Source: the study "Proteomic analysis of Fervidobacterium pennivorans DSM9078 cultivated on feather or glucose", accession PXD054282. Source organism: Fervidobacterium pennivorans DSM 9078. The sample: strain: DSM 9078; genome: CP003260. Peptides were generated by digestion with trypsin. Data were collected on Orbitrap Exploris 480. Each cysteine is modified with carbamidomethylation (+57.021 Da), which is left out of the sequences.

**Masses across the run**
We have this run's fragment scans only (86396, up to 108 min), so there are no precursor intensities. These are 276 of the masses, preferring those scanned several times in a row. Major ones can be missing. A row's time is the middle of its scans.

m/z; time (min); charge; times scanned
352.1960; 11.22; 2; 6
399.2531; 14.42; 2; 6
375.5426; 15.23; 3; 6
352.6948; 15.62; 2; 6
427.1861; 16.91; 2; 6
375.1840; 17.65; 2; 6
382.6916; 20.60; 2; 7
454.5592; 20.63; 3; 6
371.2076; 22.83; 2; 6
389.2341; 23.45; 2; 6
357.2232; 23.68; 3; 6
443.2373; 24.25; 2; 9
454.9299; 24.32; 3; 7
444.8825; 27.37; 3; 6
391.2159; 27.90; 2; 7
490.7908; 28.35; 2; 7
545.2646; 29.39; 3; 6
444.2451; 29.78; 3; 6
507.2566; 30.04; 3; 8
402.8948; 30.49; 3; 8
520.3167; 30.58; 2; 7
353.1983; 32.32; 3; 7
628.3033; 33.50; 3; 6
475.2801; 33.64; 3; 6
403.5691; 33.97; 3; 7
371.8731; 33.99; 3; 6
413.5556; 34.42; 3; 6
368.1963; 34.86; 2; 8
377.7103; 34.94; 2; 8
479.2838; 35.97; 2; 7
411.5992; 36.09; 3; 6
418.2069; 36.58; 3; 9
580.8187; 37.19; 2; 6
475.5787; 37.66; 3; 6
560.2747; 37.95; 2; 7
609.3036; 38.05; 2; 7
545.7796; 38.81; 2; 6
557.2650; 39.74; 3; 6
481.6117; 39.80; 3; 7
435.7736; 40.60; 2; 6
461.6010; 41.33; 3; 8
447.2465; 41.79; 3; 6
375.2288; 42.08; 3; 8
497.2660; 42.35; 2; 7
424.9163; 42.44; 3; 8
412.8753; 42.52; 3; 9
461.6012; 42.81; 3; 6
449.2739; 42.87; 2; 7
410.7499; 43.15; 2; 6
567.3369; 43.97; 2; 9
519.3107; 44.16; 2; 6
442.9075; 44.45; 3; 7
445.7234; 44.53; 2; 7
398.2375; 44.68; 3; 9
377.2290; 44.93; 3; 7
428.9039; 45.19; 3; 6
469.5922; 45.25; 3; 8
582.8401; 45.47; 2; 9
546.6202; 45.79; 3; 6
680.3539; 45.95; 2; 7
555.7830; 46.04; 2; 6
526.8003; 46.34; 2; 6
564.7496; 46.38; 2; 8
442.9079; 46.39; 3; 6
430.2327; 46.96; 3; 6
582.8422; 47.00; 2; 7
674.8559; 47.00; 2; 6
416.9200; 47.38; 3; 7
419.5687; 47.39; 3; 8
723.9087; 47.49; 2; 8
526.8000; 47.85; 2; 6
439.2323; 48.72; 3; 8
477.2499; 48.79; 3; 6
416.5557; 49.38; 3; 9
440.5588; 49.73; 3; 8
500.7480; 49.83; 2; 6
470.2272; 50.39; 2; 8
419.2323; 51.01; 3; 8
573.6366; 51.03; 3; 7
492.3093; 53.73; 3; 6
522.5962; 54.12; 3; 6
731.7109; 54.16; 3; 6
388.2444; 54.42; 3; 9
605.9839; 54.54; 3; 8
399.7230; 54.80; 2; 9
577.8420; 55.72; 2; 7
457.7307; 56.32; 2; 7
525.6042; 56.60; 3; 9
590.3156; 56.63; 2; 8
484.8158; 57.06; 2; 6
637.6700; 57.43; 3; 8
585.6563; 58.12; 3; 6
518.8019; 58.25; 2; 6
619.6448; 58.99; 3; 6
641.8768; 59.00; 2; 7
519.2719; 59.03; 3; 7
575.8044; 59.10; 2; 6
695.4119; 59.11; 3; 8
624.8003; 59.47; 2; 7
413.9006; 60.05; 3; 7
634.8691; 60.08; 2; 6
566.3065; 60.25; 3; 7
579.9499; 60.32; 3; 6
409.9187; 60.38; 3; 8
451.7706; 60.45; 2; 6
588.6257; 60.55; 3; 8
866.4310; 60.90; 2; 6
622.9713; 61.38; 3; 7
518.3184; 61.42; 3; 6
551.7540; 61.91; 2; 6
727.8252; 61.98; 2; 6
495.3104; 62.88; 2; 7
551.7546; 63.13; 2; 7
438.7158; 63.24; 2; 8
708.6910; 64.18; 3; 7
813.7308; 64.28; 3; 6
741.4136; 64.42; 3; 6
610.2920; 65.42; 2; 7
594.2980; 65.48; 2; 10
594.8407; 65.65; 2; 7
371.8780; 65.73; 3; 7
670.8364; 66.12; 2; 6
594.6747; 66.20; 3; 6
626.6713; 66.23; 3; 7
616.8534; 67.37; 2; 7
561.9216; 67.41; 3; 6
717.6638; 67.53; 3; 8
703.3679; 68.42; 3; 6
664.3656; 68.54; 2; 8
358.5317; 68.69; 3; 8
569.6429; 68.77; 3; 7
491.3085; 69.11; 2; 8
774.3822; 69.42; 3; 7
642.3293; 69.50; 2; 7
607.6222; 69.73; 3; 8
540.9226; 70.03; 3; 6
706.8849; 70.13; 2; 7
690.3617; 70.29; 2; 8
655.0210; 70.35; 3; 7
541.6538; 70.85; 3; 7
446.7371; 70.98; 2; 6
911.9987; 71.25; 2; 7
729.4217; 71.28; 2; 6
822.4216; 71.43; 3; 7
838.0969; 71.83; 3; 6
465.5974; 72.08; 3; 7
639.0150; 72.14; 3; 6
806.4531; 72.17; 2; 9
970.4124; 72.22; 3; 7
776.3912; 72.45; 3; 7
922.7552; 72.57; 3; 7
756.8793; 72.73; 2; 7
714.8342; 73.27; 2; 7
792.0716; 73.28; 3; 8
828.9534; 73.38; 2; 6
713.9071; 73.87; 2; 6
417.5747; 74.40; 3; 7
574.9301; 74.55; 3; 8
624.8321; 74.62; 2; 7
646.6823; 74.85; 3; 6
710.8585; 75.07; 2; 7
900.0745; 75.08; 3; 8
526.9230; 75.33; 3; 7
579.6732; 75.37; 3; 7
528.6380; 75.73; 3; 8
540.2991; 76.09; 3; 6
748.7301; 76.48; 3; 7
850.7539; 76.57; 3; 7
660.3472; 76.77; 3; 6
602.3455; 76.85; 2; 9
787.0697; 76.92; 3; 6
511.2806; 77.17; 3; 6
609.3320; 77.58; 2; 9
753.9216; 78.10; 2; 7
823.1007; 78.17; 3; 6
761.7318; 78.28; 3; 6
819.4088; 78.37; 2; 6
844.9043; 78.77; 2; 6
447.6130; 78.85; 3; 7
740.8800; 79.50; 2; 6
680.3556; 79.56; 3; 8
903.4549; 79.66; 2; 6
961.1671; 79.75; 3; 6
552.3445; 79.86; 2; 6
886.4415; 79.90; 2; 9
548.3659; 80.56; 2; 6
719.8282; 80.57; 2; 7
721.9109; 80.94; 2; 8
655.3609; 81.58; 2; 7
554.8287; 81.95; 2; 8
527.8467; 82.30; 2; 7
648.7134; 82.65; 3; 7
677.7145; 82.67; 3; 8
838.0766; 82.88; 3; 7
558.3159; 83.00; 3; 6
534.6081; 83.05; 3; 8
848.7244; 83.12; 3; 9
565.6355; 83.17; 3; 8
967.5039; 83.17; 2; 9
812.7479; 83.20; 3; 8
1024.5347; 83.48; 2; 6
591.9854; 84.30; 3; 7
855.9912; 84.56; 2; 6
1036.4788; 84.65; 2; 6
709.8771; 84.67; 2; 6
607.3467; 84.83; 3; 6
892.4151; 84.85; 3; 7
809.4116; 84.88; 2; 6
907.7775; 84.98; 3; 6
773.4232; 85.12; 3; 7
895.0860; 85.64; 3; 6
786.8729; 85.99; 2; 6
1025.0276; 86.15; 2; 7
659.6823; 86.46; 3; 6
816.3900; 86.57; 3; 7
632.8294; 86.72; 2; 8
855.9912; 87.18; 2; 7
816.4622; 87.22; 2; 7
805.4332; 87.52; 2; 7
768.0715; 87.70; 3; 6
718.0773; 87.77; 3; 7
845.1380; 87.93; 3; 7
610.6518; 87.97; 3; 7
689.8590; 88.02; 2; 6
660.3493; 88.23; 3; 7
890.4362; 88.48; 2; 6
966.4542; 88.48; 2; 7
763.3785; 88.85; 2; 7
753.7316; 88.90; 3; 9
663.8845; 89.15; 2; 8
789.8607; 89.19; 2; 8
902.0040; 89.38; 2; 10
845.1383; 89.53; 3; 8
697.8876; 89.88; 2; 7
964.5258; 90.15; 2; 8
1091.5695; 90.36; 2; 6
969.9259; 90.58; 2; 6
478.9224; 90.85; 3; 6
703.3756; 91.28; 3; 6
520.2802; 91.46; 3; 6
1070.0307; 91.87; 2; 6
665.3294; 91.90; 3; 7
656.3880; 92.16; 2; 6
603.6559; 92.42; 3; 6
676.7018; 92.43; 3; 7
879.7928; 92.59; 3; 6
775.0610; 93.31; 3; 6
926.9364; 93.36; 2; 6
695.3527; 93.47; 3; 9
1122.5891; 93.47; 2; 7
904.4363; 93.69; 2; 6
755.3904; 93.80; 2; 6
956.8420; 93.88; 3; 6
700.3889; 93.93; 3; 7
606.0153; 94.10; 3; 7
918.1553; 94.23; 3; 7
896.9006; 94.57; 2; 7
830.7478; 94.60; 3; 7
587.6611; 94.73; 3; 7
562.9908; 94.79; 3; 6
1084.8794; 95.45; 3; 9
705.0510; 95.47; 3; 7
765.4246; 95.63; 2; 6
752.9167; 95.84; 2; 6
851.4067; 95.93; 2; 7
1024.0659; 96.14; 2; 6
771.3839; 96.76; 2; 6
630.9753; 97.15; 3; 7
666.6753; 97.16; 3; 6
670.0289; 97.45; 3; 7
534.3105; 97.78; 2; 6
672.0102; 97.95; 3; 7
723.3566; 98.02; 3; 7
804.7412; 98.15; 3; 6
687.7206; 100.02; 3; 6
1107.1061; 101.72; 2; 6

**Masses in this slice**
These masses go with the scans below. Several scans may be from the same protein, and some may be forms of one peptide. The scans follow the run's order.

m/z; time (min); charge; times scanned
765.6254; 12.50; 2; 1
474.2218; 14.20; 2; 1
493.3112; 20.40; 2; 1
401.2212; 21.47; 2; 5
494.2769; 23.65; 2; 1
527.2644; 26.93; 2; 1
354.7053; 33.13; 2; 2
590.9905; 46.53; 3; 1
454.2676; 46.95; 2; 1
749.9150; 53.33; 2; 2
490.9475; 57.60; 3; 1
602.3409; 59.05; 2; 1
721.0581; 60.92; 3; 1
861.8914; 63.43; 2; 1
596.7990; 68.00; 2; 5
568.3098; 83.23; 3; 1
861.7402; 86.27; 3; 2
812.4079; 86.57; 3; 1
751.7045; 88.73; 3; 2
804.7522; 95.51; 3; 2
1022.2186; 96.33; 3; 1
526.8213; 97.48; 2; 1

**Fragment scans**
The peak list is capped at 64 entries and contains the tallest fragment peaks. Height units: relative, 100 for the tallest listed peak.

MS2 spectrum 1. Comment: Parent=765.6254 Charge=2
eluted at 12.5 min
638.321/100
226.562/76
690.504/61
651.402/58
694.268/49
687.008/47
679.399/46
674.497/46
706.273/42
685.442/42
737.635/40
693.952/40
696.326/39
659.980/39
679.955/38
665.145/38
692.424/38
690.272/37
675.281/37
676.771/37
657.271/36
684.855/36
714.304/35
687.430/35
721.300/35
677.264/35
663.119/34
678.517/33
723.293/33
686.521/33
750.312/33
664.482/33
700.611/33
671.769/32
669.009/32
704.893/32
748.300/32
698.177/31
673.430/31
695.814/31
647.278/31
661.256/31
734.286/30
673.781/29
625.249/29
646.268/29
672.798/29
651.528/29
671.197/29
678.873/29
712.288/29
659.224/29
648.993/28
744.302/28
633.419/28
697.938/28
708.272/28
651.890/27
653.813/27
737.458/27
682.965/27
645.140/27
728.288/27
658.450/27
Best hit: no confident match

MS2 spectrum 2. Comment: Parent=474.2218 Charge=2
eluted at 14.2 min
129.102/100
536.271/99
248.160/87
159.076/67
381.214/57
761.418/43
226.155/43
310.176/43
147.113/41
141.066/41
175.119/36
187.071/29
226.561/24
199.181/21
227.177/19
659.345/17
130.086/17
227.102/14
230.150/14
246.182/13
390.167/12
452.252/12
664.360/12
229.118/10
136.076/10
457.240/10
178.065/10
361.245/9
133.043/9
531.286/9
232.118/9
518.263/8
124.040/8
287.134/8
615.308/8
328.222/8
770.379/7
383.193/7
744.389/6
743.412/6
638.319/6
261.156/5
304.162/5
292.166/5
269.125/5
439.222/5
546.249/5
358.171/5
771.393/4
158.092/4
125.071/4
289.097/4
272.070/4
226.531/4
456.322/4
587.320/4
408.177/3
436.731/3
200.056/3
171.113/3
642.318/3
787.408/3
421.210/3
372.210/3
Best hit: CQQNLER - moderate
Annotation:
129.102/100 unassigned
536.271/99 unassigned
248.160/87 unassigned
159.076/67 unassigned
381.214/57 unassigned
761.418/43 unassigned
226.155/43 unassigned
310.176/43 unassigned
147.113/41 unassigned
141.066/41 unassigned
175.119/36 y1
187.071/29 unassigned
226.561/24 unassigned
199.181/21 unassigned
227.177/19 unassigned
659.345/17 y5
130.086/17 unassigned
227.102/14 unassigned
230.150/14 unassigned
246.182/13 unassigned
390.167/12 unassigned
452.252/12 unassigned
664.360/12 unassigned
229.118/10 unassigned
136.076/10 unassigned
457.240/10 unassigned
178.065/10 unassigned
361.245/9 unassigned
133.043/9 a1
531.286/9 y4
232.118/9 unassigned
518.263/8 unassigned
124.040/8 unassigned
287.134/8 y2-NH3
615.308/8 unassigned
328.222/8 unassigned
770.379/7 y6-NH3
383.193/7 unassigned
744.389/6 unassigned
743.412/6 unassigned
638.319/6 unassigned
261.156/5 unassigned
304.162/5 y2
292.166/5 unassigned
269.125/5 unassigned
439.222/5 unassigned
546.249/5 unassigned
358.171/5 unassigned
771.393/4 unassigned
158.092/4 y1-NH3
125.071/4 unassigned
289.097/4 b2
272.070/4 b2-NH3
226.531/4 unassigned
456.322/4 unassigned
587.320/4 unassigned
408.177/3 unassigned
436.731/3 unassigned
200.056/3 unassigned
171.113/3 unassigned
642.318/3 y5-NH3
787.408/3 y6
421.210/3 unassigned
372.210/3 unassigned

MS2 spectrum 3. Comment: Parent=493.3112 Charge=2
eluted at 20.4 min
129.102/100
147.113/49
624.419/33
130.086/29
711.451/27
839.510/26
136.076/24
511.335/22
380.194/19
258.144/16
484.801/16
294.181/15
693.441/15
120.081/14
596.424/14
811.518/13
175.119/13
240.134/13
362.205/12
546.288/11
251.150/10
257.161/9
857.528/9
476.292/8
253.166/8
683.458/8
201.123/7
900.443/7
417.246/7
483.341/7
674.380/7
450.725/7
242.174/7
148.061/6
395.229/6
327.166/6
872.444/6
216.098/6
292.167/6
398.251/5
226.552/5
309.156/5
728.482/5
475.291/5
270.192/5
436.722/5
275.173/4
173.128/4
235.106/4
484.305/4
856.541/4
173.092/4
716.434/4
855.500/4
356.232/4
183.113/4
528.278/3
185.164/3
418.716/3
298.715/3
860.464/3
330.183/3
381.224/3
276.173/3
Best hit: IRQILSQK - very high
Annotation:
129.102/100 y1-H2O
147.113/49 y1
624.419/33 b5
130.086/29 y1-NH3
711.451/27 b6
839.510/26 b7
136.076/24 unassigned
511.335/22 b4
380.194/19 unassigned
258.144/16 y2-NH3
484.801/16 prec-NH3++
294.181/15 unassigned
693.441/15 b6-H2O
120.081/14 unassigned
596.424/14 a5
811.518/13 a7
175.119/13 unassigned
240.134/13 unassigned
362.205/12 y3
546.288/11 unassigned
251.150/10 unassigned
257.161/9 y2-H2O
857.528/9 unassigned
476.292/8 unassigned
253.166/8 b2-NH3
683.458/8 a6
201.123/7 int(LS)
900.443/7 unassigned
417.246/7 unassigned
483.341/7 a4
674.380/7 unassigned
450.725/7 unassigned
242.174/7 unassigned
148.061/6 unassigned
395.229/6 unassigned
327.166/6 unassigned
872.444/6 unassigned
216.098/6 int(SQ)
292.167/6 unassigned
398.251/5 b3
226.552/5 unassigned
309.156/5 unassigned
728.482/5 unassigned
475.291/5 y4
270.192/5 b2
436.722/5 unassigned
275.173/4 y2
173.128/4 int(LS-CO)
235.106/4 unassigned
484.305/4 prec-H2O++
856.541/4 unassigned
173.092/4 unassigned
716.434/4 y6
855.500/4 y7-NH3
356.232/4 b6++
183.113/4 int(LS-H2O)
528.278/3 unassigned
185.164/3 unassigned
418.716/3 unassigned
298.715/3 unassigned
860.464/3 unassigned
330.183/3 unassigned
381.224/3 b3-NH3
276.173/3 unassigned

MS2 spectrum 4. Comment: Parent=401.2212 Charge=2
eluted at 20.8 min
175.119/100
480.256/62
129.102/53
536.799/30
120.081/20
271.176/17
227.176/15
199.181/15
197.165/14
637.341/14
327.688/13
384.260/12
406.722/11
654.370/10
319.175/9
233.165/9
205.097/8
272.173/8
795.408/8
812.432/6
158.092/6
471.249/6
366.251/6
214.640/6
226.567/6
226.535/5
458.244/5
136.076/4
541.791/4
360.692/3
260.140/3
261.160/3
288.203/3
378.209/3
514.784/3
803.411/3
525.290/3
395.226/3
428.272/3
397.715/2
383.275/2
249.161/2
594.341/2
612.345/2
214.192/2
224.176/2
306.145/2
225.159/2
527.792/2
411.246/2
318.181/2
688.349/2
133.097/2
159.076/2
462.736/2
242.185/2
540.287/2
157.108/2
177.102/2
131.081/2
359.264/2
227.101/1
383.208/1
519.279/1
Best hit: none found

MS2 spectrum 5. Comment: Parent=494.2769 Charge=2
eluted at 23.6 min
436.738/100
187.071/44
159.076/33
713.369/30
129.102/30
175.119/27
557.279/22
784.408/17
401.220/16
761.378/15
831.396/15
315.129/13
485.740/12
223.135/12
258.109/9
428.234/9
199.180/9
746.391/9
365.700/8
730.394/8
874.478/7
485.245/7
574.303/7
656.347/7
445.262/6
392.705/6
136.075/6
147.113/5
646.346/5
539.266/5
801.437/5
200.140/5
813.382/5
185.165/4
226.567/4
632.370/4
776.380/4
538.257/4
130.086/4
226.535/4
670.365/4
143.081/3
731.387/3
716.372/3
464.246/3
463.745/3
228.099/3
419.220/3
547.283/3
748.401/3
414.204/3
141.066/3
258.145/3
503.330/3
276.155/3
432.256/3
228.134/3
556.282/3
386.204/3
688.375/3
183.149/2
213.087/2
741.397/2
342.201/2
Best hit: LLDVDKER - high
Annotation:
436.738/100 unassigned
187.071/44 unassigned
159.076/33 unassigned
713.369/30 unassigned
129.102/30 unassigned
175.119/27 y1
557.279/22 unassigned
784.408/17 unassigned
401.220/16 unassigned
761.378/15 y6
831.396/15 unassigned
315.129/13 unassigned
485.740/12 unassigned
223.135/12 unassigned
258.109/9 unassigned
428.234/9 unassigned
199.180/9 a2
746.391/9 unassigned
365.700/8 unassigned
730.394/8 unassigned
874.478/7 unassigned
485.245/7 unassigned
574.303/7 unassigned
656.347/7 unassigned
445.262/6 unassigned
392.705/6 unassigned
136.075/6 unassigned
147.113/5 unassigned
646.346/5 y5
539.266/5 unassigned
801.437/5 unassigned
200.140/5 unassigned
813.382/5 unassigned
185.165/4 unassigned
226.567/4 unassigned
632.370/4 unassigned
776.380/4 unassigned
538.257/4 unassigned
130.086/4 unassigned
226.535/4 unassigned
670.365/4 unassigned
143.081/3 unassigned
731.387/3 unassigned
716.372/3 unassigned
464.246/3 unassigned
463.745/3 unassigned
228.099/3 unassigned
419.220/3 unassigned
547.283/3 y4
748.401/3 unassigned
414.204/3 unassigned
141.066/3 unassigned
258.145/3 unassigned
503.330/3 unassigned
276.155/3 unassigned
432.256/3 y3
228.134/3 unassigned
556.282/3 unassigned
386.204/3 unassigned
688.375/3 unassigned
183.149/2 unassigned
213.087/2 unassigned
741.397/2 unassigned
342.201/2 b3

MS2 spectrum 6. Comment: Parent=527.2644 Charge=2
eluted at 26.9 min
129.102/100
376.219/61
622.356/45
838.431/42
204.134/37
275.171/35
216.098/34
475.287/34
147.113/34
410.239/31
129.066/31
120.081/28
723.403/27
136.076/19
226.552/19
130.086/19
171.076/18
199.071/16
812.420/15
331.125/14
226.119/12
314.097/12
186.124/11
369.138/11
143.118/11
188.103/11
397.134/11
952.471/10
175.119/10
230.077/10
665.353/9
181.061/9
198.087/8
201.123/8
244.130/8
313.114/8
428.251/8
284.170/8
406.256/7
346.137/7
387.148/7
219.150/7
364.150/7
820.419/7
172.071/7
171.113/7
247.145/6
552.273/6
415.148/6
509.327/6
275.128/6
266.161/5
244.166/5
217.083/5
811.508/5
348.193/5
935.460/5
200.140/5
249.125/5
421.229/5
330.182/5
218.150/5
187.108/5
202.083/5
Best hit: TNDTFVTAGK - very high
Annotation:
129.102/100 y1-H2O
376.219/61 y4
622.356/45 y6
838.431/42 y8
204.134/37 y2
275.171/35 y3
216.098/34 b2
475.287/34 y5
147.113/34 y1
410.239/31 unassigned
129.066/31 int(AG)
120.081/28 immonium F
723.403/27 y7
136.076/19 unassigned
226.552/19 unassigned
130.086/19 y1-NH3
171.076/18 unassigned
199.071/16 b2-NH3
812.420/15 unassigned
331.125/14 b3
226.119/12 unassigned
314.097/12 b3-NH3
186.124/11 y2-H2O
369.138/11 unassigned
143.118/11 unassigned
188.103/11 a2
397.134/11 unassigned
952.471/10 y9
175.119/10 unassigned
230.077/10 int(ND)
665.353/9 unassigned
181.061/9 unassigned
198.087/8 b2-H2O
201.123/8 int(VT)
244.130/8 unassigned
313.114/8 b3-H2O
428.251/8 unassigned
284.170/8 unassigned
406.256/7 unassigned
346.137/7 int(DTF-H2O)
387.148/7 unassigned
219.150/7 int(FV-CO)
364.150/7 int(DTF)
820.419/7 y8-H2O
172.071/7 unassigned
171.113/7 unassigned
247.145/6 int(FV)
552.273/6 unassigned
415.148/6 b4-NH3
509.327/6 unassigned
275.128/6 unassigned
266.161/5 unassigned
244.166/5 unassigned
217.083/5 int(DT)
811.508/5 unassigned
348.193/5 int(TFV)
935.460/5 unassigned
200.140/5 unassigned
249.125/5 int(TF)
421.229/5 unassigned
330.182/5 int(TFV-H2O)
218.150/5 unassigned
187.108/5 y2-NH3
202.083/5 int(ND-CO)

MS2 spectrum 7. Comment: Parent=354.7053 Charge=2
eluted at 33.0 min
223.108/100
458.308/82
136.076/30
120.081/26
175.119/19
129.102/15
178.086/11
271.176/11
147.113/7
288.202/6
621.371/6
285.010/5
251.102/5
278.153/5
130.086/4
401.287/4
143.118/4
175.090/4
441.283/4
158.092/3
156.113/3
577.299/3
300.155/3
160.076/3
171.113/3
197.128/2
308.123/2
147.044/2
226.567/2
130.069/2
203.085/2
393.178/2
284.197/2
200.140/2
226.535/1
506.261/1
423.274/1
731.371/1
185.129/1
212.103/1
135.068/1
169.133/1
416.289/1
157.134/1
Best hit: no reliable match

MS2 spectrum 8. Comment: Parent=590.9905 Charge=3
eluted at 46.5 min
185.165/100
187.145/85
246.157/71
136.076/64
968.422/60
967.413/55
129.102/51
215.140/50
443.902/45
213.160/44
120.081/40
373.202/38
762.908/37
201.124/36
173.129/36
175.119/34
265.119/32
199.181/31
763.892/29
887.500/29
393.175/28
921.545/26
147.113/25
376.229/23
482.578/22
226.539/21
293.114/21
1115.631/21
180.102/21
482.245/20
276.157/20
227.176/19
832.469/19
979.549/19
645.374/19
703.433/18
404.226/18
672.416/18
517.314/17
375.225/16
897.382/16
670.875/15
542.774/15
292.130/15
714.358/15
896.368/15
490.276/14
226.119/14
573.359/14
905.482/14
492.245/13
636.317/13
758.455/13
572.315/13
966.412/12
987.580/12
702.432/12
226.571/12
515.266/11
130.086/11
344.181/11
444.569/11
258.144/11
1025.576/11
Best hit: none found

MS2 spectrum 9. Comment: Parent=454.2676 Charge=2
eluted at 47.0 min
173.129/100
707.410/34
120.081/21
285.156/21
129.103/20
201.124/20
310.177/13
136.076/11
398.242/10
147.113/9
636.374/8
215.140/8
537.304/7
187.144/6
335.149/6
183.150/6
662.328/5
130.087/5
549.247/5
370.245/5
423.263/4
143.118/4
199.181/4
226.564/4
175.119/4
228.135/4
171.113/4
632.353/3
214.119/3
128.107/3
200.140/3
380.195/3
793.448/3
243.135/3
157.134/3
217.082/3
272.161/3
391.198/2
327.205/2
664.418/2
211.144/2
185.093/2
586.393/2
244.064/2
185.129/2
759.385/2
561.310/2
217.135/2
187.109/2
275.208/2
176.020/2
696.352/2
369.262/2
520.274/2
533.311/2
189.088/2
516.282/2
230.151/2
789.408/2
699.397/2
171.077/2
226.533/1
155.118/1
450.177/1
Best hit: SLAVNLYK - very high
Annotation:
173.129/100 a2
707.410/34 y6
120.081/21 unassigned
285.156/21 int(AVN)
129.103/20 y1-H2O
201.124/20 b2
310.177/13 y2
136.076/11 immonium Y
398.242/10 int(LAVN)
147.113/9 y1
636.374/8 y5
215.140/8 unassigned
537.304/7 y4
187.144/6 unassigned
335.149/6 unassigned
183.150/6 unassigned
662.328/5 unassigned
130.087/5 y1-NH3
549.247/5 unassigned
370.245/5 unassigned
423.263/4 y3
143.118/4 int(AV-CO)
199.181/4 unassigned
226.564/4 unassigned
175.119/4 unassigned
228.135/4 int(NL)
171.113/4 int(AV)
632.353/3 unassigned
214.119/3 int(VN)
128.107/3 unassigned
200.140/3 int(NL-CO)
380.195/3 unassigned
793.448/3 unassigned
243.135/3 unassigned
157.134/3 int(LA-CO)
217.082/3 unassigned
272.161/3 b3
391.198/2 int(NLY)
327.205/2 int(VNL)
664.418/2 unassigned
211.144/2 unassigned
185.093/2 unassigned
586.393/2 unassigned
244.064/2 unassigned
185.129/2 int(LA)
759.385/2 unassigned
561.310/2 unassigned
217.135/2 unassigned
187.109/2 unassigned
275.208/2 unassigned
176.020/2 unassigned
696.352/2 unassigned
369.262/2 unassigned
520.274/2 y4-NH3
533.311/2 unassigned
189.088/2 unassigned
516.282/2 unassigned
230.151/2 unassigned
789.408/2 unassigned
699.397/2 unassigned
171.077/2 unassigned
226.533/1 unassigned
155.118/1 unassigned
450.177/1 unassigned

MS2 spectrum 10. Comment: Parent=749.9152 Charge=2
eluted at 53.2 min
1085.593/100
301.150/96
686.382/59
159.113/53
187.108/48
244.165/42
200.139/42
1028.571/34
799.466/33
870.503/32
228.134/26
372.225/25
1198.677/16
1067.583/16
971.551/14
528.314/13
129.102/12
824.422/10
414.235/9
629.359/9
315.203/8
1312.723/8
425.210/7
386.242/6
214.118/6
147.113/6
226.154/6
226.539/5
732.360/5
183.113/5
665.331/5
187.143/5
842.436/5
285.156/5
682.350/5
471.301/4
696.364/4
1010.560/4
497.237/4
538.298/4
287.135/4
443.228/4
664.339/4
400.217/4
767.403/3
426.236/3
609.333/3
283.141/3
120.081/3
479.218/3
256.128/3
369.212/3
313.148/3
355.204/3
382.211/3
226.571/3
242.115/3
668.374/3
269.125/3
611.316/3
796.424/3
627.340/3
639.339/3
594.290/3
Best hit: SVNLGGTAIGTGVGAPK - very high
Annotation:
1085.593/100 y13
301.150/96 b3
686.382/59 y8
159.113/53 a2
187.108/48 b2
244.165/42 y2
200.139/42 int(NL-CO)
1028.571/34 y12
799.466/33 y9
870.503/32 y10
228.134/26 int(NL)
372.225/25 y4
1198.677/16 y14
1067.583/16 y13-H2O
971.551/14 y11
528.314/13 y6
129.102/12 y1-H2O
824.422/10 unassigned
414.235/9 b4
629.359/9 y7
315.203/8 y3
1312.723/8 y15
425.210/7 unassigned
386.242/6 a4
214.118/6 int(VN)
147.113/6 y1
226.154/6 y2-H2O
226.539/5 unassigned
732.360/5 unassigned
183.113/5 unassigned
665.331/5 unassigned
187.143/5 unassigned
842.436/5 unassigned
285.156/5 int(NLG)
682.350/5 b8-H2O
471.301/4 unassigned
696.364/4 unassigned
1010.560/4 y12-H2O
497.237/4 unassigned
538.298/4 unassigned
287.135/4 int(GGTA)
443.228/4 unassigned
664.339/4 unassigned
400.217/4 unassigned
767.403/3 unassigned
426.236/3 unassigned
609.333/3 unassigned
283.141/3 b3-H2O
120.081/3 unassigned
479.218/3 unassigned
256.128/3 unassigned
369.212/3 unassigned
313.148/3 unassigned
355.204/3 unassigned
382.211/3 unassigned
226.571/3 unassigned
242.115/3 unassigned
668.374/3 y8-H2O
269.125/3 unassigned
611.316/3 b7-H2O
796.424/3 b9-NH3
627.340/3 unassigned
639.339/3 unassigned
594.290/3 unassigned

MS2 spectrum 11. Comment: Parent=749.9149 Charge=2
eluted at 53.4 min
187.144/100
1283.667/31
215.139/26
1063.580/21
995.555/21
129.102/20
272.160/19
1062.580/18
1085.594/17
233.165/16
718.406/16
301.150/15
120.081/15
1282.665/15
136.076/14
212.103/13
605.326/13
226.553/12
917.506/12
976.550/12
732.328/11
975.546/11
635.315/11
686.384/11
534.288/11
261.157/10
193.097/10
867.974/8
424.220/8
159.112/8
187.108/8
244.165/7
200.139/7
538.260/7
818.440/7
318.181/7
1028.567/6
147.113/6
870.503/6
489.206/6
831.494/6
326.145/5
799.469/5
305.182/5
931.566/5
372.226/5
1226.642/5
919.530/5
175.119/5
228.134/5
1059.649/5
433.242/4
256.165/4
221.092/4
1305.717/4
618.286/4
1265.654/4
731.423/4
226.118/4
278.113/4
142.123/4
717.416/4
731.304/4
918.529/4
Same precursor as scan 10 and at about the same time. Recurring here: scan 10's y1, y2, y4, y8, y9, y10, y12 and y13.
Best hit: SVNLGGTAIGTGVGAPK - very high
Annotation:
187.144/100 unassigned
1283.667/31 unassigned
215.139/26 unassigned
1063.580/21 unassigned
995.555/21 unassigned
129.102/20 y1-H2O
272.160/19 unassigned
1062.580/18 unassigned
1085.594/17 y13
233.165/16 unassigned
718.406/16 unassigned
301.150/15 b3
120.081/15 unassigned
1282.665/15 unassigned
136.076/14 unassigned
212.103/13 unassigned
605.326/13 unassigned
226.553/12 unassigned
917.506/12 unassigned
976.550/12 unassigned
732.328/11 unassigned
975.546/11 unassigned
635.315/11 unassigned
686.384/11 y8
534.288/11 y13-H2O++
261.157/10 unassigned
193.097/10 unassigned
867.974/8 unassigned
424.220/8 unassigned
159.112/8 a2
187.108/8 b2
244.165/7 y2
200.139/7 unassigned
538.260/7 unassigned
818.440/7 unassigned
318.181/7 unassigned
1028.567/6 y12
147.113/6 y1
870.503/6 y10
489.206/6 unassigned
831.494/6 unassigned
326.145/5 unassigned
799.469/5 y9
305.182/5 unassigned
931.566/5 unassigned
372.226/5 y4
1226.642/5 unassigned
919.530/5 unassigned
175.119/5 unassigned
228.134/5 unassigned
1059.649/5 unassigned
433.242/4 unassigned
256.165/4 unassigned
221.092/4 unassigned
1305.717/4 unassigned
618.286/4 unassigned
1265.654/4 unassigned
731.423/4 unassigned
226.118/4 unassigned
278.113/4 unassigned
142.123/4 unassigned
717.416/4 unassigned
731.304/4 unassigned
918.529/4 unassigned
Another precursor seems to contribute: TIGYSGSILATQSAK/2 at m/z 748.90, with 215.139: b2, 272.160: b3, 305.182: y3, 433.242: y4, 605.326: y6, 718.406: y7, 831.494: y8, 918.529: y9, 975.546: y10, 1062.580: y11, 1282.665: y13

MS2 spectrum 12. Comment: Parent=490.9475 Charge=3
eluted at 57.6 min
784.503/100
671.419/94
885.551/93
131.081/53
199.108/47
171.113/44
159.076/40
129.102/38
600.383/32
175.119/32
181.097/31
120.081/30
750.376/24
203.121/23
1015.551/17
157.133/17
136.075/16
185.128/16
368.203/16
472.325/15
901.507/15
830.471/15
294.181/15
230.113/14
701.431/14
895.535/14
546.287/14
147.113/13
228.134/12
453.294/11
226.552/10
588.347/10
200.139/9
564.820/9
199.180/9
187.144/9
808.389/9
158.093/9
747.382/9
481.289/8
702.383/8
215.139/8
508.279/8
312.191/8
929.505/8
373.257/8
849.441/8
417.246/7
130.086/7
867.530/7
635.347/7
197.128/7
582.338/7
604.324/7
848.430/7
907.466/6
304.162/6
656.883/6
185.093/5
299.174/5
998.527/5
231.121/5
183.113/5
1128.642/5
Best hit: SAALLNAEIGRLDK - very high
Annotation:
784.503/100 unassigned
671.419/94 unassigned
885.551/93 unassigned
131.081/53 a2
199.108/47 unassigned
171.113/44 unassigned
159.076/40 b2
129.102/38 y1-H2O
600.383/32 unassigned
175.119/32 unassigned
181.097/31 unassigned
120.081/30 unassigned
750.376/24 unassigned
203.121/23 unassigned
1015.551/17 y9
157.133/17 unassigned
136.075/16 unassigned
185.128/16 unassigned
368.203/16 unassigned
472.325/15 unassigned
901.507/15 y8
830.471/15 y7
294.181/15 unassigned
230.113/14 b3
701.431/14 y6
895.535/14 unassigned
546.287/14 unassigned
147.113/13 y1
228.134/12 unassigned
453.294/11 unassigned
226.552/10 unassigned
588.347/10 y5
200.139/9 unassigned
564.820/9 y10++
199.180/9 unassigned
187.144/9 unassigned
808.389/9 unassigned
158.093/9 unassigned
747.382/9 unassigned
481.289/8 unassigned
702.383/8 unassigned
215.139/8 unassigned
508.279/8 y9++
312.191/8 unassigned
929.505/8 unassigned
373.257/8 unassigned
849.441/8 unassigned
417.246/7 unassigned
130.086/7 y1-NH3
867.530/7 unassigned
635.347/7 unassigned
197.128/7 unassigned
582.338/7 unassigned
604.324/7 unassigned
848.430/7 unassigned
907.466/6 unassigned
304.162/6 unassigned
656.883/6 y12++
185.093/5 unassigned
299.174/5 unassigned
998.527/5 y9-NH3
231.121/5 unassigned
183.113/5 unassigned
1128.642/5 y10

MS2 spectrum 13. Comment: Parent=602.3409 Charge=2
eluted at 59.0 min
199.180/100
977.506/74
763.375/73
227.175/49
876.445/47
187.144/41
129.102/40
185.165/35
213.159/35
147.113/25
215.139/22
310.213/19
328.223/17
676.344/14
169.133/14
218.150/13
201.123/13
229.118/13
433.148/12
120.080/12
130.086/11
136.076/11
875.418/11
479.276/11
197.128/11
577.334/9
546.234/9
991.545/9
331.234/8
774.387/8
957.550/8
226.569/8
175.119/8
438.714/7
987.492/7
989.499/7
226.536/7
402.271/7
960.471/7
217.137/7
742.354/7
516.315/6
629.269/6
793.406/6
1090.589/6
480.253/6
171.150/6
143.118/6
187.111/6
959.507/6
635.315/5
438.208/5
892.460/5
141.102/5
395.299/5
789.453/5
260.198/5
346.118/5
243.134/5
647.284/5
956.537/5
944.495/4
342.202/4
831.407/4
Best hit: LLTLSCNALAK - very high
Annotation:
199.180/100 a2
977.506/74 y9
763.375/73 y7
227.175/49 b2
876.445/47 unassigned
187.144/41 int(LT-CO)
129.102/40 y1-H2O
185.165/35 unassigned
213.159/35 unassigned
147.113/25 y1
215.139/22 int(LT)
310.213/19 b3-H2O
328.223/17 b3
676.344/14 y6
169.133/14 unassigned
218.150/13 y2
201.123/13 y2-NH3
229.118/13 unassigned
433.148/12 int(SCNA)
120.080/12 unassigned
130.086/11 y1-NH3
136.076/11 unassigned
875.418/11 unassigned
479.276/11 unassigned
197.128/11 int(LT-H2O)
577.334/9 unassigned
546.234/9 unassigned
991.545/9 unassigned
331.234/8 y3
774.387/8 unassigned
957.550/8 unassigned
226.569/8 unassigned
175.119/8 unassigned
438.714/7 unassigned
987.492/7 unassigned
989.499/7 unassigned
226.536/7 unassigned
402.271/7 y4
960.471/7 unassigned
217.137/7 unassigned
742.354/7 unassigned
516.315/6 y5
629.269/6 unassigned
793.406/6 unassigned
1090.589/6 y10
480.253/6 y9-H2O++
171.150/6 unassigned
143.118/6 unassigned
187.111/6 unassigned
959.507/6 unassigned
635.315/5 unassigned
438.208/5 unassigned
892.460/5 unassigned
141.102/5 unassigned
395.299/5 unassigned
789.453/5 unassigned
260.198/5 unassigned
346.118/5 int(CNA)
243.134/5 unassigned
647.284/5 unassigned
956.537/5 unassigned
944.495/4 unassigned
342.202/4 unassigned
831.407/4 unassigned

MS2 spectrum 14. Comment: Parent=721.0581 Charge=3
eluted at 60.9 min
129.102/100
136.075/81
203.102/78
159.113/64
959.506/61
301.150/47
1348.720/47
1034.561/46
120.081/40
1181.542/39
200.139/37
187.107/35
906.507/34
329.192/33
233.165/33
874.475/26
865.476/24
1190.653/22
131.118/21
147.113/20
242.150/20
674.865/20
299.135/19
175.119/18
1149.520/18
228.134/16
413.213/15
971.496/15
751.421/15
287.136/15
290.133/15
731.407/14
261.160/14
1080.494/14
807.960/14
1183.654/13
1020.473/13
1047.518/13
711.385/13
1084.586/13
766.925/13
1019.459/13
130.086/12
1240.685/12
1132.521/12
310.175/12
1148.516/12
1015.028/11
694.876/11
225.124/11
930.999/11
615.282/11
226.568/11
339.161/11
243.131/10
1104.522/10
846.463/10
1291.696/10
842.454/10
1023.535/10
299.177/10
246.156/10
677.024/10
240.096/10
Against scan 10, the neutral mass is about 662.34 Da heavier. The peaks in common include scan 10's b2 and b3. Moved by the same mass: scan 10's y2 to 906.507 (y7 here), y4 to 1034.561 (y9 here), y6 to 1190.653 (y11 here), y7 to 1291.696 (y12 here), y8 to 1348.720 (y13 here).
Best hit: SVNLGGTAIGTGVGAPKEYTLR - very high
Annotation:
129.102/100 unassigned
136.075/81 immonium Y
203.102/78 unassigned
159.113/64 a2
959.506/61 unassigned
301.150/47 b3
1348.720/47 y13
1034.561/46 y9
120.081/40 unassigned
1181.542/39 unassigned
200.139/37 unassigned
187.107/35 b2
906.507/34 y7
329.192/33 unassigned
233.165/33 unassigned
874.475/26 y18++
865.476/24 unassigned
1190.653/22 y11
131.118/21 unassigned
147.113/20 unassigned
242.150/20 int(AIG)
674.865/20 y13++
299.135/19 unassigned
175.119/18 y1
1149.520/18 unassigned
228.134/16 int(LGG)
413.213/15 unassigned
971.496/15 unassigned
751.421/15 unassigned
287.136/15 int(GGTA)
290.133/15 unassigned
731.407/14 y14++
261.160/14 unassigned
1080.494/14 unassigned
807.960/14 unassigned
1183.654/13 unassigned
1020.473/13 unassigned
1047.518/13 unassigned
711.385/13 unassigned
1084.586/13 unassigned
766.925/13 y15++
1019.459/13 unassigned
130.086/12 unassigned
1240.685/12 unassigned
1132.521/12 unassigned
310.175/12 unassigned
1148.516/12 unassigned
1015.028/11 unassigned
694.876/11 unassigned
225.124/11 unassigned
930.999/11 unassigned
615.282/11 unassigned
226.568/11 unassigned
339.161/11 unassigned
243.131/10 unassigned
1104.522/10 unassigned
846.463/10 unassigned
1291.696/10 y12
842.454/10 unassigned
1023.535/10 unassigned
299.177/10 unassigned
246.156/10 unassigned
677.024/10 unassigned
240.096/10 unassigned

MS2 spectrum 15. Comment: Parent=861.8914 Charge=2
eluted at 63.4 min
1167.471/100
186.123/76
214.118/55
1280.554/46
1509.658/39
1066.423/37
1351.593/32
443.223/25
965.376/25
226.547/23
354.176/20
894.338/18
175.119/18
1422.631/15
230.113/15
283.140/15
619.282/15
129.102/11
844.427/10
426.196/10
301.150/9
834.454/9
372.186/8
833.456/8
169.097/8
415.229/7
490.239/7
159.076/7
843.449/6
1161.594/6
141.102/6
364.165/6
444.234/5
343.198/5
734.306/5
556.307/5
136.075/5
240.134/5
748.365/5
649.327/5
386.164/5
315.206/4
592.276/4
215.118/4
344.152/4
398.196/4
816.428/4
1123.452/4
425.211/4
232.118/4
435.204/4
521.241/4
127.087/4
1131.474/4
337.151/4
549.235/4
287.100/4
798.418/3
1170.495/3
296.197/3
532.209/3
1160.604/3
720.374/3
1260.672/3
Best hit: NVSAAITTACDEWER - very high
Annotation:
1167.471/100 y9
186.123/76 a2
214.118/55 b2
1280.554/46 y10
1509.658/39 y13
1066.423/37 y8
1351.593/32 y11
443.223/25 b5
965.376/25 y7
226.547/23 unassigned
354.176/20 b4-H2O
894.338/18 y6
175.119/18 y1
1422.631/15 y12
230.113/15 int(SAA)
283.140/15 b3-H2O
619.282/15 y4
129.102/11 unassigned
844.427/10 unassigned
426.196/10 b5-NH3
301.150/9 b3
834.454/9 unassigned
372.186/8 b4
833.456/8 unassigned
169.097/8 unassigned
415.229/7 a5
490.239/7 y3
159.076/7 int(SA)
843.449/6 unassigned
1161.594/6 unassigned
141.102/6 unassigned
364.165/6 unassigned
444.234/5 unassigned
343.198/5 int(SAAI)
734.306/5 y5
556.307/5 b6
136.075/5 unassigned
240.134/5 unassigned
748.365/5 unassigned
649.327/5 unassigned
386.164/5 unassigned
315.206/4 unassigned
592.276/4 unassigned
215.118/4 unassigned
344.152/4 unassigned
398.196/4 unassigned
816.428/4 unassigned
1123.452/4 unassigned
425.211/4 b5-H2O
232.118/4 unassigned
435.204/4 unassigned
521.241/4 unassigned
127.087/4 unassigned
1131.474/4 unassigned
337.151/4 unassigned
549.235/4 unassigned
287.100/4 unassigned
798.418/3 unassigned
1170.495/3 unassigned
296.197/3 unassigned
532.209/3 unassigned
1160.604/3 unassigned
720.374/3 unassigned
1260.672/3 unassigned

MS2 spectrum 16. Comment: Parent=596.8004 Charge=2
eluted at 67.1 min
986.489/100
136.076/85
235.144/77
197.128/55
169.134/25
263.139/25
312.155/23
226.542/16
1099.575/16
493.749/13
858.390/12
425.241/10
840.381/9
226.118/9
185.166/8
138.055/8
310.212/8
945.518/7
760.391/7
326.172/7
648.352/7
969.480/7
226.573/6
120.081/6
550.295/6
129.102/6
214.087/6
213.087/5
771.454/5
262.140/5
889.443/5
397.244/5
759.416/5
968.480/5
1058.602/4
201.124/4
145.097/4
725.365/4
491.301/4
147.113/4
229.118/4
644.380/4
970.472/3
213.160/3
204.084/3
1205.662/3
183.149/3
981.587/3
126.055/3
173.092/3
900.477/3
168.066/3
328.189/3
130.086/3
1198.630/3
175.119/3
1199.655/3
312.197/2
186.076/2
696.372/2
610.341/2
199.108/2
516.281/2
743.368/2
Best hit: unknown
A peptide near this m/z would explain some peaks: ATPQWFISVDKNNLR/3 at m/z 596.98, with 173.092: b2, 175.119: y1, 644.380: y5, 759.416: y6, 945.518: y8, 1058.602: y9, 1205.662: y10

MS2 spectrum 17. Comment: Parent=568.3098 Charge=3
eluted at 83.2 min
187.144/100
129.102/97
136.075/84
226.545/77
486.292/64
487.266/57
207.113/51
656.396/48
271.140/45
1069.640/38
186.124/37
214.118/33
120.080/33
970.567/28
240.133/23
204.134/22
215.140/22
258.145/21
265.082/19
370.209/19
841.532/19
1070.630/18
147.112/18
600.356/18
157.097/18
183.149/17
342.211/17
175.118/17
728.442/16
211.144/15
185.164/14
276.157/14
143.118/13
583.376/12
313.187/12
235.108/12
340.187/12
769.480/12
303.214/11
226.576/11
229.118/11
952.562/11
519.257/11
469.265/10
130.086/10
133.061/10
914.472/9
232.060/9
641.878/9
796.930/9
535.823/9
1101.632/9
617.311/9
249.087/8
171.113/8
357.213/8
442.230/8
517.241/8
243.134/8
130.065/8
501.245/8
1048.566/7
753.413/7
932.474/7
Best hit: no confident match

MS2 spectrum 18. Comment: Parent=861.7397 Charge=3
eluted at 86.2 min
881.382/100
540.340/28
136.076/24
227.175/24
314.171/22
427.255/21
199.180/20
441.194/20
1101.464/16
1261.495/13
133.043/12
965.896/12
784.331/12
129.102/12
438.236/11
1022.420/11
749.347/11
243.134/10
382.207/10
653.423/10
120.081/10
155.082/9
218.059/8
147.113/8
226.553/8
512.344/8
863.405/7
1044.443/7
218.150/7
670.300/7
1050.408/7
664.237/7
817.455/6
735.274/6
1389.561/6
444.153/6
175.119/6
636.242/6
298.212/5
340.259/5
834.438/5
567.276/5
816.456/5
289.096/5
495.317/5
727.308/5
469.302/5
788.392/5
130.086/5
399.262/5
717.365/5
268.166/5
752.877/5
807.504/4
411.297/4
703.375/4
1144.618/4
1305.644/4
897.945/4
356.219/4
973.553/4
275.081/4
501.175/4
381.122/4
Best hit: LILEALPGINCGACGYPGCEGYAK - very high
Annotation:
881.382/100 y8
540.340/28 b5
136.076/24 immonium Y
227.175/24 b2
314.171/22 int(LEA)
427.255/21 int(ILEA)
199.180/20 a2
441.194/20 y8++
1101.464/16 y10
1261.495/13 y11
133.043/12 immonium C(cam)
965.896/12 y18++
784.331/12 y7
129.102/12 y1-H2O
438.236/11 y4
1022.420/11 unassigned
749.347/11 unassigned
243.134/10 int(LE)
382.207/10 int(PGIN)
653.423/10 b6
120.081/10 unassigned
155.082/9 int(PG)
218.059/8 int(CG)
147.113/8 y1
226.553/8 unassigned
512.344/8 a5
863.405/7 unassigned
1044.443/7 y9
218.150/7 y2
670.300/7 unassigned
1050.408/7 unassigned
664.237/7 int(PGCEGY)
817.455/6 unassigned
735.274/6 unassigned
1389.561/6 y13
444.153/6 int(PGCE)
175.119/6 unassigned
636.242/6 unassigned
298.212/5 unassigned
340.259/5 b3
834.438/5 unassigned
567.276/5 y5
816.456/5 unassigned
289.096/5 int(CGA)
495.317/5 unassigned
727.308/5 y6
469.302/5 b4
788.392/5 unassigned
130.086/5 y1-NH3
399.262/5 unassigned
717.365/5 unassigned
268.166/5 int(LPG)
752.877/5 unassigned
807.504/4 b8
411.297/4 unassigned
703.375/4 unassigned
1144.618/4 unassigned
1305.644/4 unassigned
897.945/4 unassigned
356.219/4 int(ILE)
973.553/4 unassigned
275.081/4 int(NC)
501.175/4 int(PGCEG)
381.122/4 int(CGY)

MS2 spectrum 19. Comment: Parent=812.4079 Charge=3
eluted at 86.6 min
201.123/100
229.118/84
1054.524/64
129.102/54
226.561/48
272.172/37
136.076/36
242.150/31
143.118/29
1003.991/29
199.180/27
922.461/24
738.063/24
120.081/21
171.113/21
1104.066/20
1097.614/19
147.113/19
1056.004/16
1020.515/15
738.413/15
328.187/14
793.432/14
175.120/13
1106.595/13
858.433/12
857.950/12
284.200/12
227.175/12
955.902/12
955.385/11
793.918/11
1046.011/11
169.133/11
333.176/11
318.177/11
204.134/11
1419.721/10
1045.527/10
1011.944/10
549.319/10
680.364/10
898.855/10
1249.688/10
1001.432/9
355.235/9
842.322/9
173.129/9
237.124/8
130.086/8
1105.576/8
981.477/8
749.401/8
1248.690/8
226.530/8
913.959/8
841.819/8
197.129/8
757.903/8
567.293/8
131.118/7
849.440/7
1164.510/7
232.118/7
Best hit: unassigned

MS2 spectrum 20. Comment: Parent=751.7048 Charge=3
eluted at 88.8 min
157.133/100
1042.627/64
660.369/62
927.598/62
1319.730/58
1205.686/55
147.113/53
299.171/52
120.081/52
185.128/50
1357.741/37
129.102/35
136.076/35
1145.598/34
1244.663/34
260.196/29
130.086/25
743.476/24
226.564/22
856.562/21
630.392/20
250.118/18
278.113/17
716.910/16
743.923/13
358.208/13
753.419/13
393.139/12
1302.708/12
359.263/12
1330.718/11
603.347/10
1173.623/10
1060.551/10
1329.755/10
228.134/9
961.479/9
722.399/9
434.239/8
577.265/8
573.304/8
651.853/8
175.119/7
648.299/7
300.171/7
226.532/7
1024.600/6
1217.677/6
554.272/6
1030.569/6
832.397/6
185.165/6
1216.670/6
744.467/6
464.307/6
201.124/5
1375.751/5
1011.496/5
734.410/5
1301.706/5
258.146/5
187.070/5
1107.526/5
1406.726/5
Best hit: none found

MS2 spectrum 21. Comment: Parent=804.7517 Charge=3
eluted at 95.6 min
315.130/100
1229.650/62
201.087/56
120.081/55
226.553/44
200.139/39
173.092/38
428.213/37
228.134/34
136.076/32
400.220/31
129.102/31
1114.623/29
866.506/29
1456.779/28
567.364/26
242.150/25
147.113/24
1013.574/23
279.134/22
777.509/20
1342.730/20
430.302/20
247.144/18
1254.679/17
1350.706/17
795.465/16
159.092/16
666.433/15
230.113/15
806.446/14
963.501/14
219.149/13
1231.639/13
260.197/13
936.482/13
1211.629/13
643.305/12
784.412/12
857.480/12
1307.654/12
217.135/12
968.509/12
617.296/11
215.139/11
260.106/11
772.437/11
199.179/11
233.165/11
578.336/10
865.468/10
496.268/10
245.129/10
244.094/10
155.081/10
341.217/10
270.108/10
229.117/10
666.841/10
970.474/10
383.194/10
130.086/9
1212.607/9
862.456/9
Best hit: AENLIDATQNLDTFAEVHGLLK - very high
Annotation:
315.130/100 b3
1229.650/62 y11
201.087/56 b2
120.081/55 immonium F
226.553/44 unassigned
200.139/39 int(NL-CO)
173.092/38 a2
428.213/37 b4
228.134/34 int(NL)
136.076/32 unassigned
400.220/31 a4
129.102/31 y1-H2O
1114.623/29 y10
866.506/29 y8
1456.779/28 y13
567.364/26 y5
242.150/25 unassigned
147.113/24 y1
1013.574/23 y9
279.134/22 unassigned
777.509/20 unassigned
1342.730/20 y12
430.302/20 y4
247.144/18 unassigned
1254.679/17 unassigned
1350.706/17 unassigned
795.465/16 y7
159.092/16 unassigned
666.433/15 y6
230.113/15 int(TQ)
806.446/14 unassigned
963.501/14 unassigned
219.149/13 unassigned
1231.639/13 unassigned
260.197/13 y2
936.482/13 y17++
1211.629/13 y11-H2O
643.305/12 unassigned
784.412/12 y14-NH3++
857.480/12 unassigned
1307.654/12 unassigned
217.135/12 unassigned
968.509/12 unassigned
617.296/11 unassigned
215.139/11 unassigned
260.106/11 unassigned
772.437/11 unassigned
199.179/11 unassigned
233.165/11 unassigned
578.336/10 unassigned
865.468/10 unassigned
496.268/10 unassigned
245.129/10 unassigned
244.094/10 int(EN)
155.081/10 unassigned
341.217/10 int(NLI)
270.108/10 unassigned
229.117/10 int(ID)
666.841/10 unassigned
970.474/10 unassigned
383.194/10 unassigned
130.086/9 y1-NH3
1212.607/9 unassigned
862.456/9 unassigned

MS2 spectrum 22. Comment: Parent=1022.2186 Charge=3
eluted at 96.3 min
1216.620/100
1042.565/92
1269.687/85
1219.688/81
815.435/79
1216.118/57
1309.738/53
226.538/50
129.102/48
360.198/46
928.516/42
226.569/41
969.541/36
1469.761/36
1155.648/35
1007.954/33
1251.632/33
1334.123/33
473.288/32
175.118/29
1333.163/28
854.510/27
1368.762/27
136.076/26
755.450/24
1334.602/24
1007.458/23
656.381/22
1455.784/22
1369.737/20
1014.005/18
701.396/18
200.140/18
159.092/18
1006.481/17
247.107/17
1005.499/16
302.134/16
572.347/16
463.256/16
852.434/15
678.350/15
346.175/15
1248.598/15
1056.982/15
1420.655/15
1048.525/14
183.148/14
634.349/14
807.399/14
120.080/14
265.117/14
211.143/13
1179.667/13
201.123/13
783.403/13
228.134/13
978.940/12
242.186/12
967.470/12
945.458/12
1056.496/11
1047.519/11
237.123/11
Best hit: LKEWVVVDPLSGGAGTSVNLNINEVIANR - very high
Annotation:
1216.620/100 unassigned
1042.565/92 y9
1269.687/85 y11
1219.688/81 unassigned
815.435/79 y7
1216.118/57 unassigned
1309.738/53 unassigned
226.538/50 unassigned
129.102/48 unassigned
360.198/46 y3
928.516/42 y8
226.569/41 unassigned
969.541/36 b8
1469.761/36 unassigned
1155.648/35 y10
1007.954/33 unassigned
1251.632/33 unassigned
1334.123/33 unassigned
473.288/32 y4
175.118/29 y1
1333.163/28 unassigned
854.510/27 b7
1368.762/27 y12
136.076/26 unassigned
755.450/24 b6
1334.602/24 unassigned
1007.458/23 unassigned
656.381/22 b5
1455.784/22 y13
1369.737/20 unassigned
1014.005/18 unassigned
701.396/18 y6
200.140/18 unassigned
159.092/18 immonium W
1006.481/17 unassigned
247.107/17 unassigned
1005.499/16 unassigned
302.134/16 unassigned
572.347/16 y5
463.256/16 unassigned
852.434/15 unassigned
678.350/15 unassigned
346.175/15 unassigned
1248.598/15 unassigned
1056.982/15 unassigned
1420.655/15 unassigned
1048.525/14 unassigned
183.148/14 unassigned
634.349/14 unassigned
807.399/14 unassigned
120.080/14 unassigned
265.117/14 unassigned
211.143/13 unassigned
1179.667/13 b10
201.123/13 unassigned
783.403/13 unassigned
228.134/13 unassigned
978.940/12 unassigned
242.186/12 b2
967.470/12 unassigned
945.458/12 unassigned
1056.496/11 unassigned
1047.519/11 unassigned
237.123/11 unassigned

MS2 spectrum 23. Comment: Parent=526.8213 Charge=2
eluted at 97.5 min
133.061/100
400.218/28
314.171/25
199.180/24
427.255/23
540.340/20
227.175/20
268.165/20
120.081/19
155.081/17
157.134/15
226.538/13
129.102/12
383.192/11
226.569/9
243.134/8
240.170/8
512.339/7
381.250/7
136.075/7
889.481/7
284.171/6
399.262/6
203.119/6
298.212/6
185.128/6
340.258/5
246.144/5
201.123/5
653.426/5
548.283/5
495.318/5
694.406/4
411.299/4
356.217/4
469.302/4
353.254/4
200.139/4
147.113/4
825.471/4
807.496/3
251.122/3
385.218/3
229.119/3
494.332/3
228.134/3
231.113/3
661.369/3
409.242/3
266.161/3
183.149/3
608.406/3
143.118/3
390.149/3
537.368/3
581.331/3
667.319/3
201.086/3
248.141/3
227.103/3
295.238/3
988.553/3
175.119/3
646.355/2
Compared with scan 18, the neutral mass is about 1530.57 Da lighter. Recurring here: that scan's b2, b3, b4, b5, b6 and b8.
Best hit: LILEALPGIN - very high
Annotation:
133.061/100 y1
400.218/28 y4
314.171/25 int(LEA)
199.180/24 a2
427.255/23 int(ILEA)
540.340/20 b5
227.175/20 b2
268.165/20 int(LPG)
120.081/19 unassigned
155.081/17 int(PG)
157.134/15 int(AL-CO)
226.538/13 unassigned
129.102/12 unassigned
383.192/11 y4-NH3
226.569/9 unassigned
243.134/8 int(LE)
240.170/8 unassigned
512.339/7 unassigned
381.250/7 int(LPGI)
136.075/7 unassigned
889.481/7 unassigned
284.171/6 unassigned
399.262/6 unassigned
203.119/6 unassigned
298.212/6 unassigned
185.128/6 int(AL)
340.258/5 b3
246.144/5 y2
201.123/5 unassigned
653.426/5 b6
548.283/5 unassigned
495.318/5 unassigned
694.406/4 unassigned
411.299/4 unassigned
356.217/4 int(ILE)
469.302/4 b4
353.254/4 unassigned
200.139/4 unassigned
147.113/4 unassigned
825.471/4 unassigned
807.496/3 b8
251.122/3 unassigned
385.218/3 unassigned
229.119/3 y2-NH3
494.332/3 unassigned
228.134/3 y2-H2O
231.113/3 unassigned
661.369/3 unassigned
409.242/3 unassigned
266.161/3 unassigned
183.149/3 unassigned
608.406/3 unassigned
143.118/3 unassigned
390.149/3 unassigned
537.368/3 unassigned
581.331/3 unassigned
667.319/3 unassigned
201.086/3 int(EA)
248.141/3 unassigned
227.103/3 unassigned
295.238/3 unassigned
988.553/3 unassigned
175.119/3 unassigned
646.355/2 unassigned

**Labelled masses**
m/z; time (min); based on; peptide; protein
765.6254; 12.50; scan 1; no label; -
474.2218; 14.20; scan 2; CQQNLER (uncertain); Aspartate ammonia-lyase (H9UA79), if the peptide is right
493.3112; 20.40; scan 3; IRQILSQK; Electron transport complex, RnfABCDGE type, B subunit (H9UED6)
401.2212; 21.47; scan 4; no label; -
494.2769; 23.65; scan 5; LLDVDKER; Aspartate ammonia-lyase (H9UA79)
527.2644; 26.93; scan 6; TNDTFVTAGK; Aspartate ammonia-lyase (H9UA79)
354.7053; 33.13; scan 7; no label; -
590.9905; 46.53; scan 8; no label; -
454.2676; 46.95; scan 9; SLAVNLYK; Aspartate ammonia-lyase (H9UA79)
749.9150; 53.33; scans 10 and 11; SVNLGGTAIGTGVGAPK; Aspartate ammonia-lyase (H9UA79)
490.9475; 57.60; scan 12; SAALLNAEIGRLDK; Aspartate ammonia-lyase (H9UA79)
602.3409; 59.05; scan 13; LLTLSCNALAK; Aspartate ammonia-lyase (H9UA79)
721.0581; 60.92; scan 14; SVNLGGTAIGTGVGAPKEYTLR; Aspartate ammonia-lyase (H9UA79)
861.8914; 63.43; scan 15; NVSAAITTACDEWER; Aspartate ammonia-lyase (H9UA79)
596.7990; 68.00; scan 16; no label; -
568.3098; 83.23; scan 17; no label; -
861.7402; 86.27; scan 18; LILEALPGINCGACGYPGCEGYAK; Electron transport complex, RnfABCDGE type, B subunit (H9UED6)
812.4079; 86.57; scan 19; no label; -
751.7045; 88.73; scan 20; no label; -
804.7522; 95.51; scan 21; AENLIDATQNLDTFAEVHGLLK; Aspartate ammonia-lyase (H9UA79)
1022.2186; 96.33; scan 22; LKEWVVVDPLSGGAGTSVNLNINEVIANR; Aspartate ammonia-lyase (H9UA79)
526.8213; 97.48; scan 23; LILEALPGIN; Electron transport complex, RnfABCDGE type, B subunit (H9UED6)

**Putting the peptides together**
- Scans 3, 18 and 23: 3 peptides of Electron transport complex, RnfABCDGE type, B subunit (Ferpe_1828, H9UED6). These scans cover residues 38-61 and 84-91 of its 93 residues.
- Scans 5, 6, 9, 10, 11, 12, 13, 14, 15, 21 and 22: 10 peptides of Aspartate ammonia-lyase (Ferpe_0281, H9UA79). These scans cover residues 59-116, 142-151, 225-246, 262-291, 376-386 and 390-397 of its 465 residues. Scan 2 may belong here too.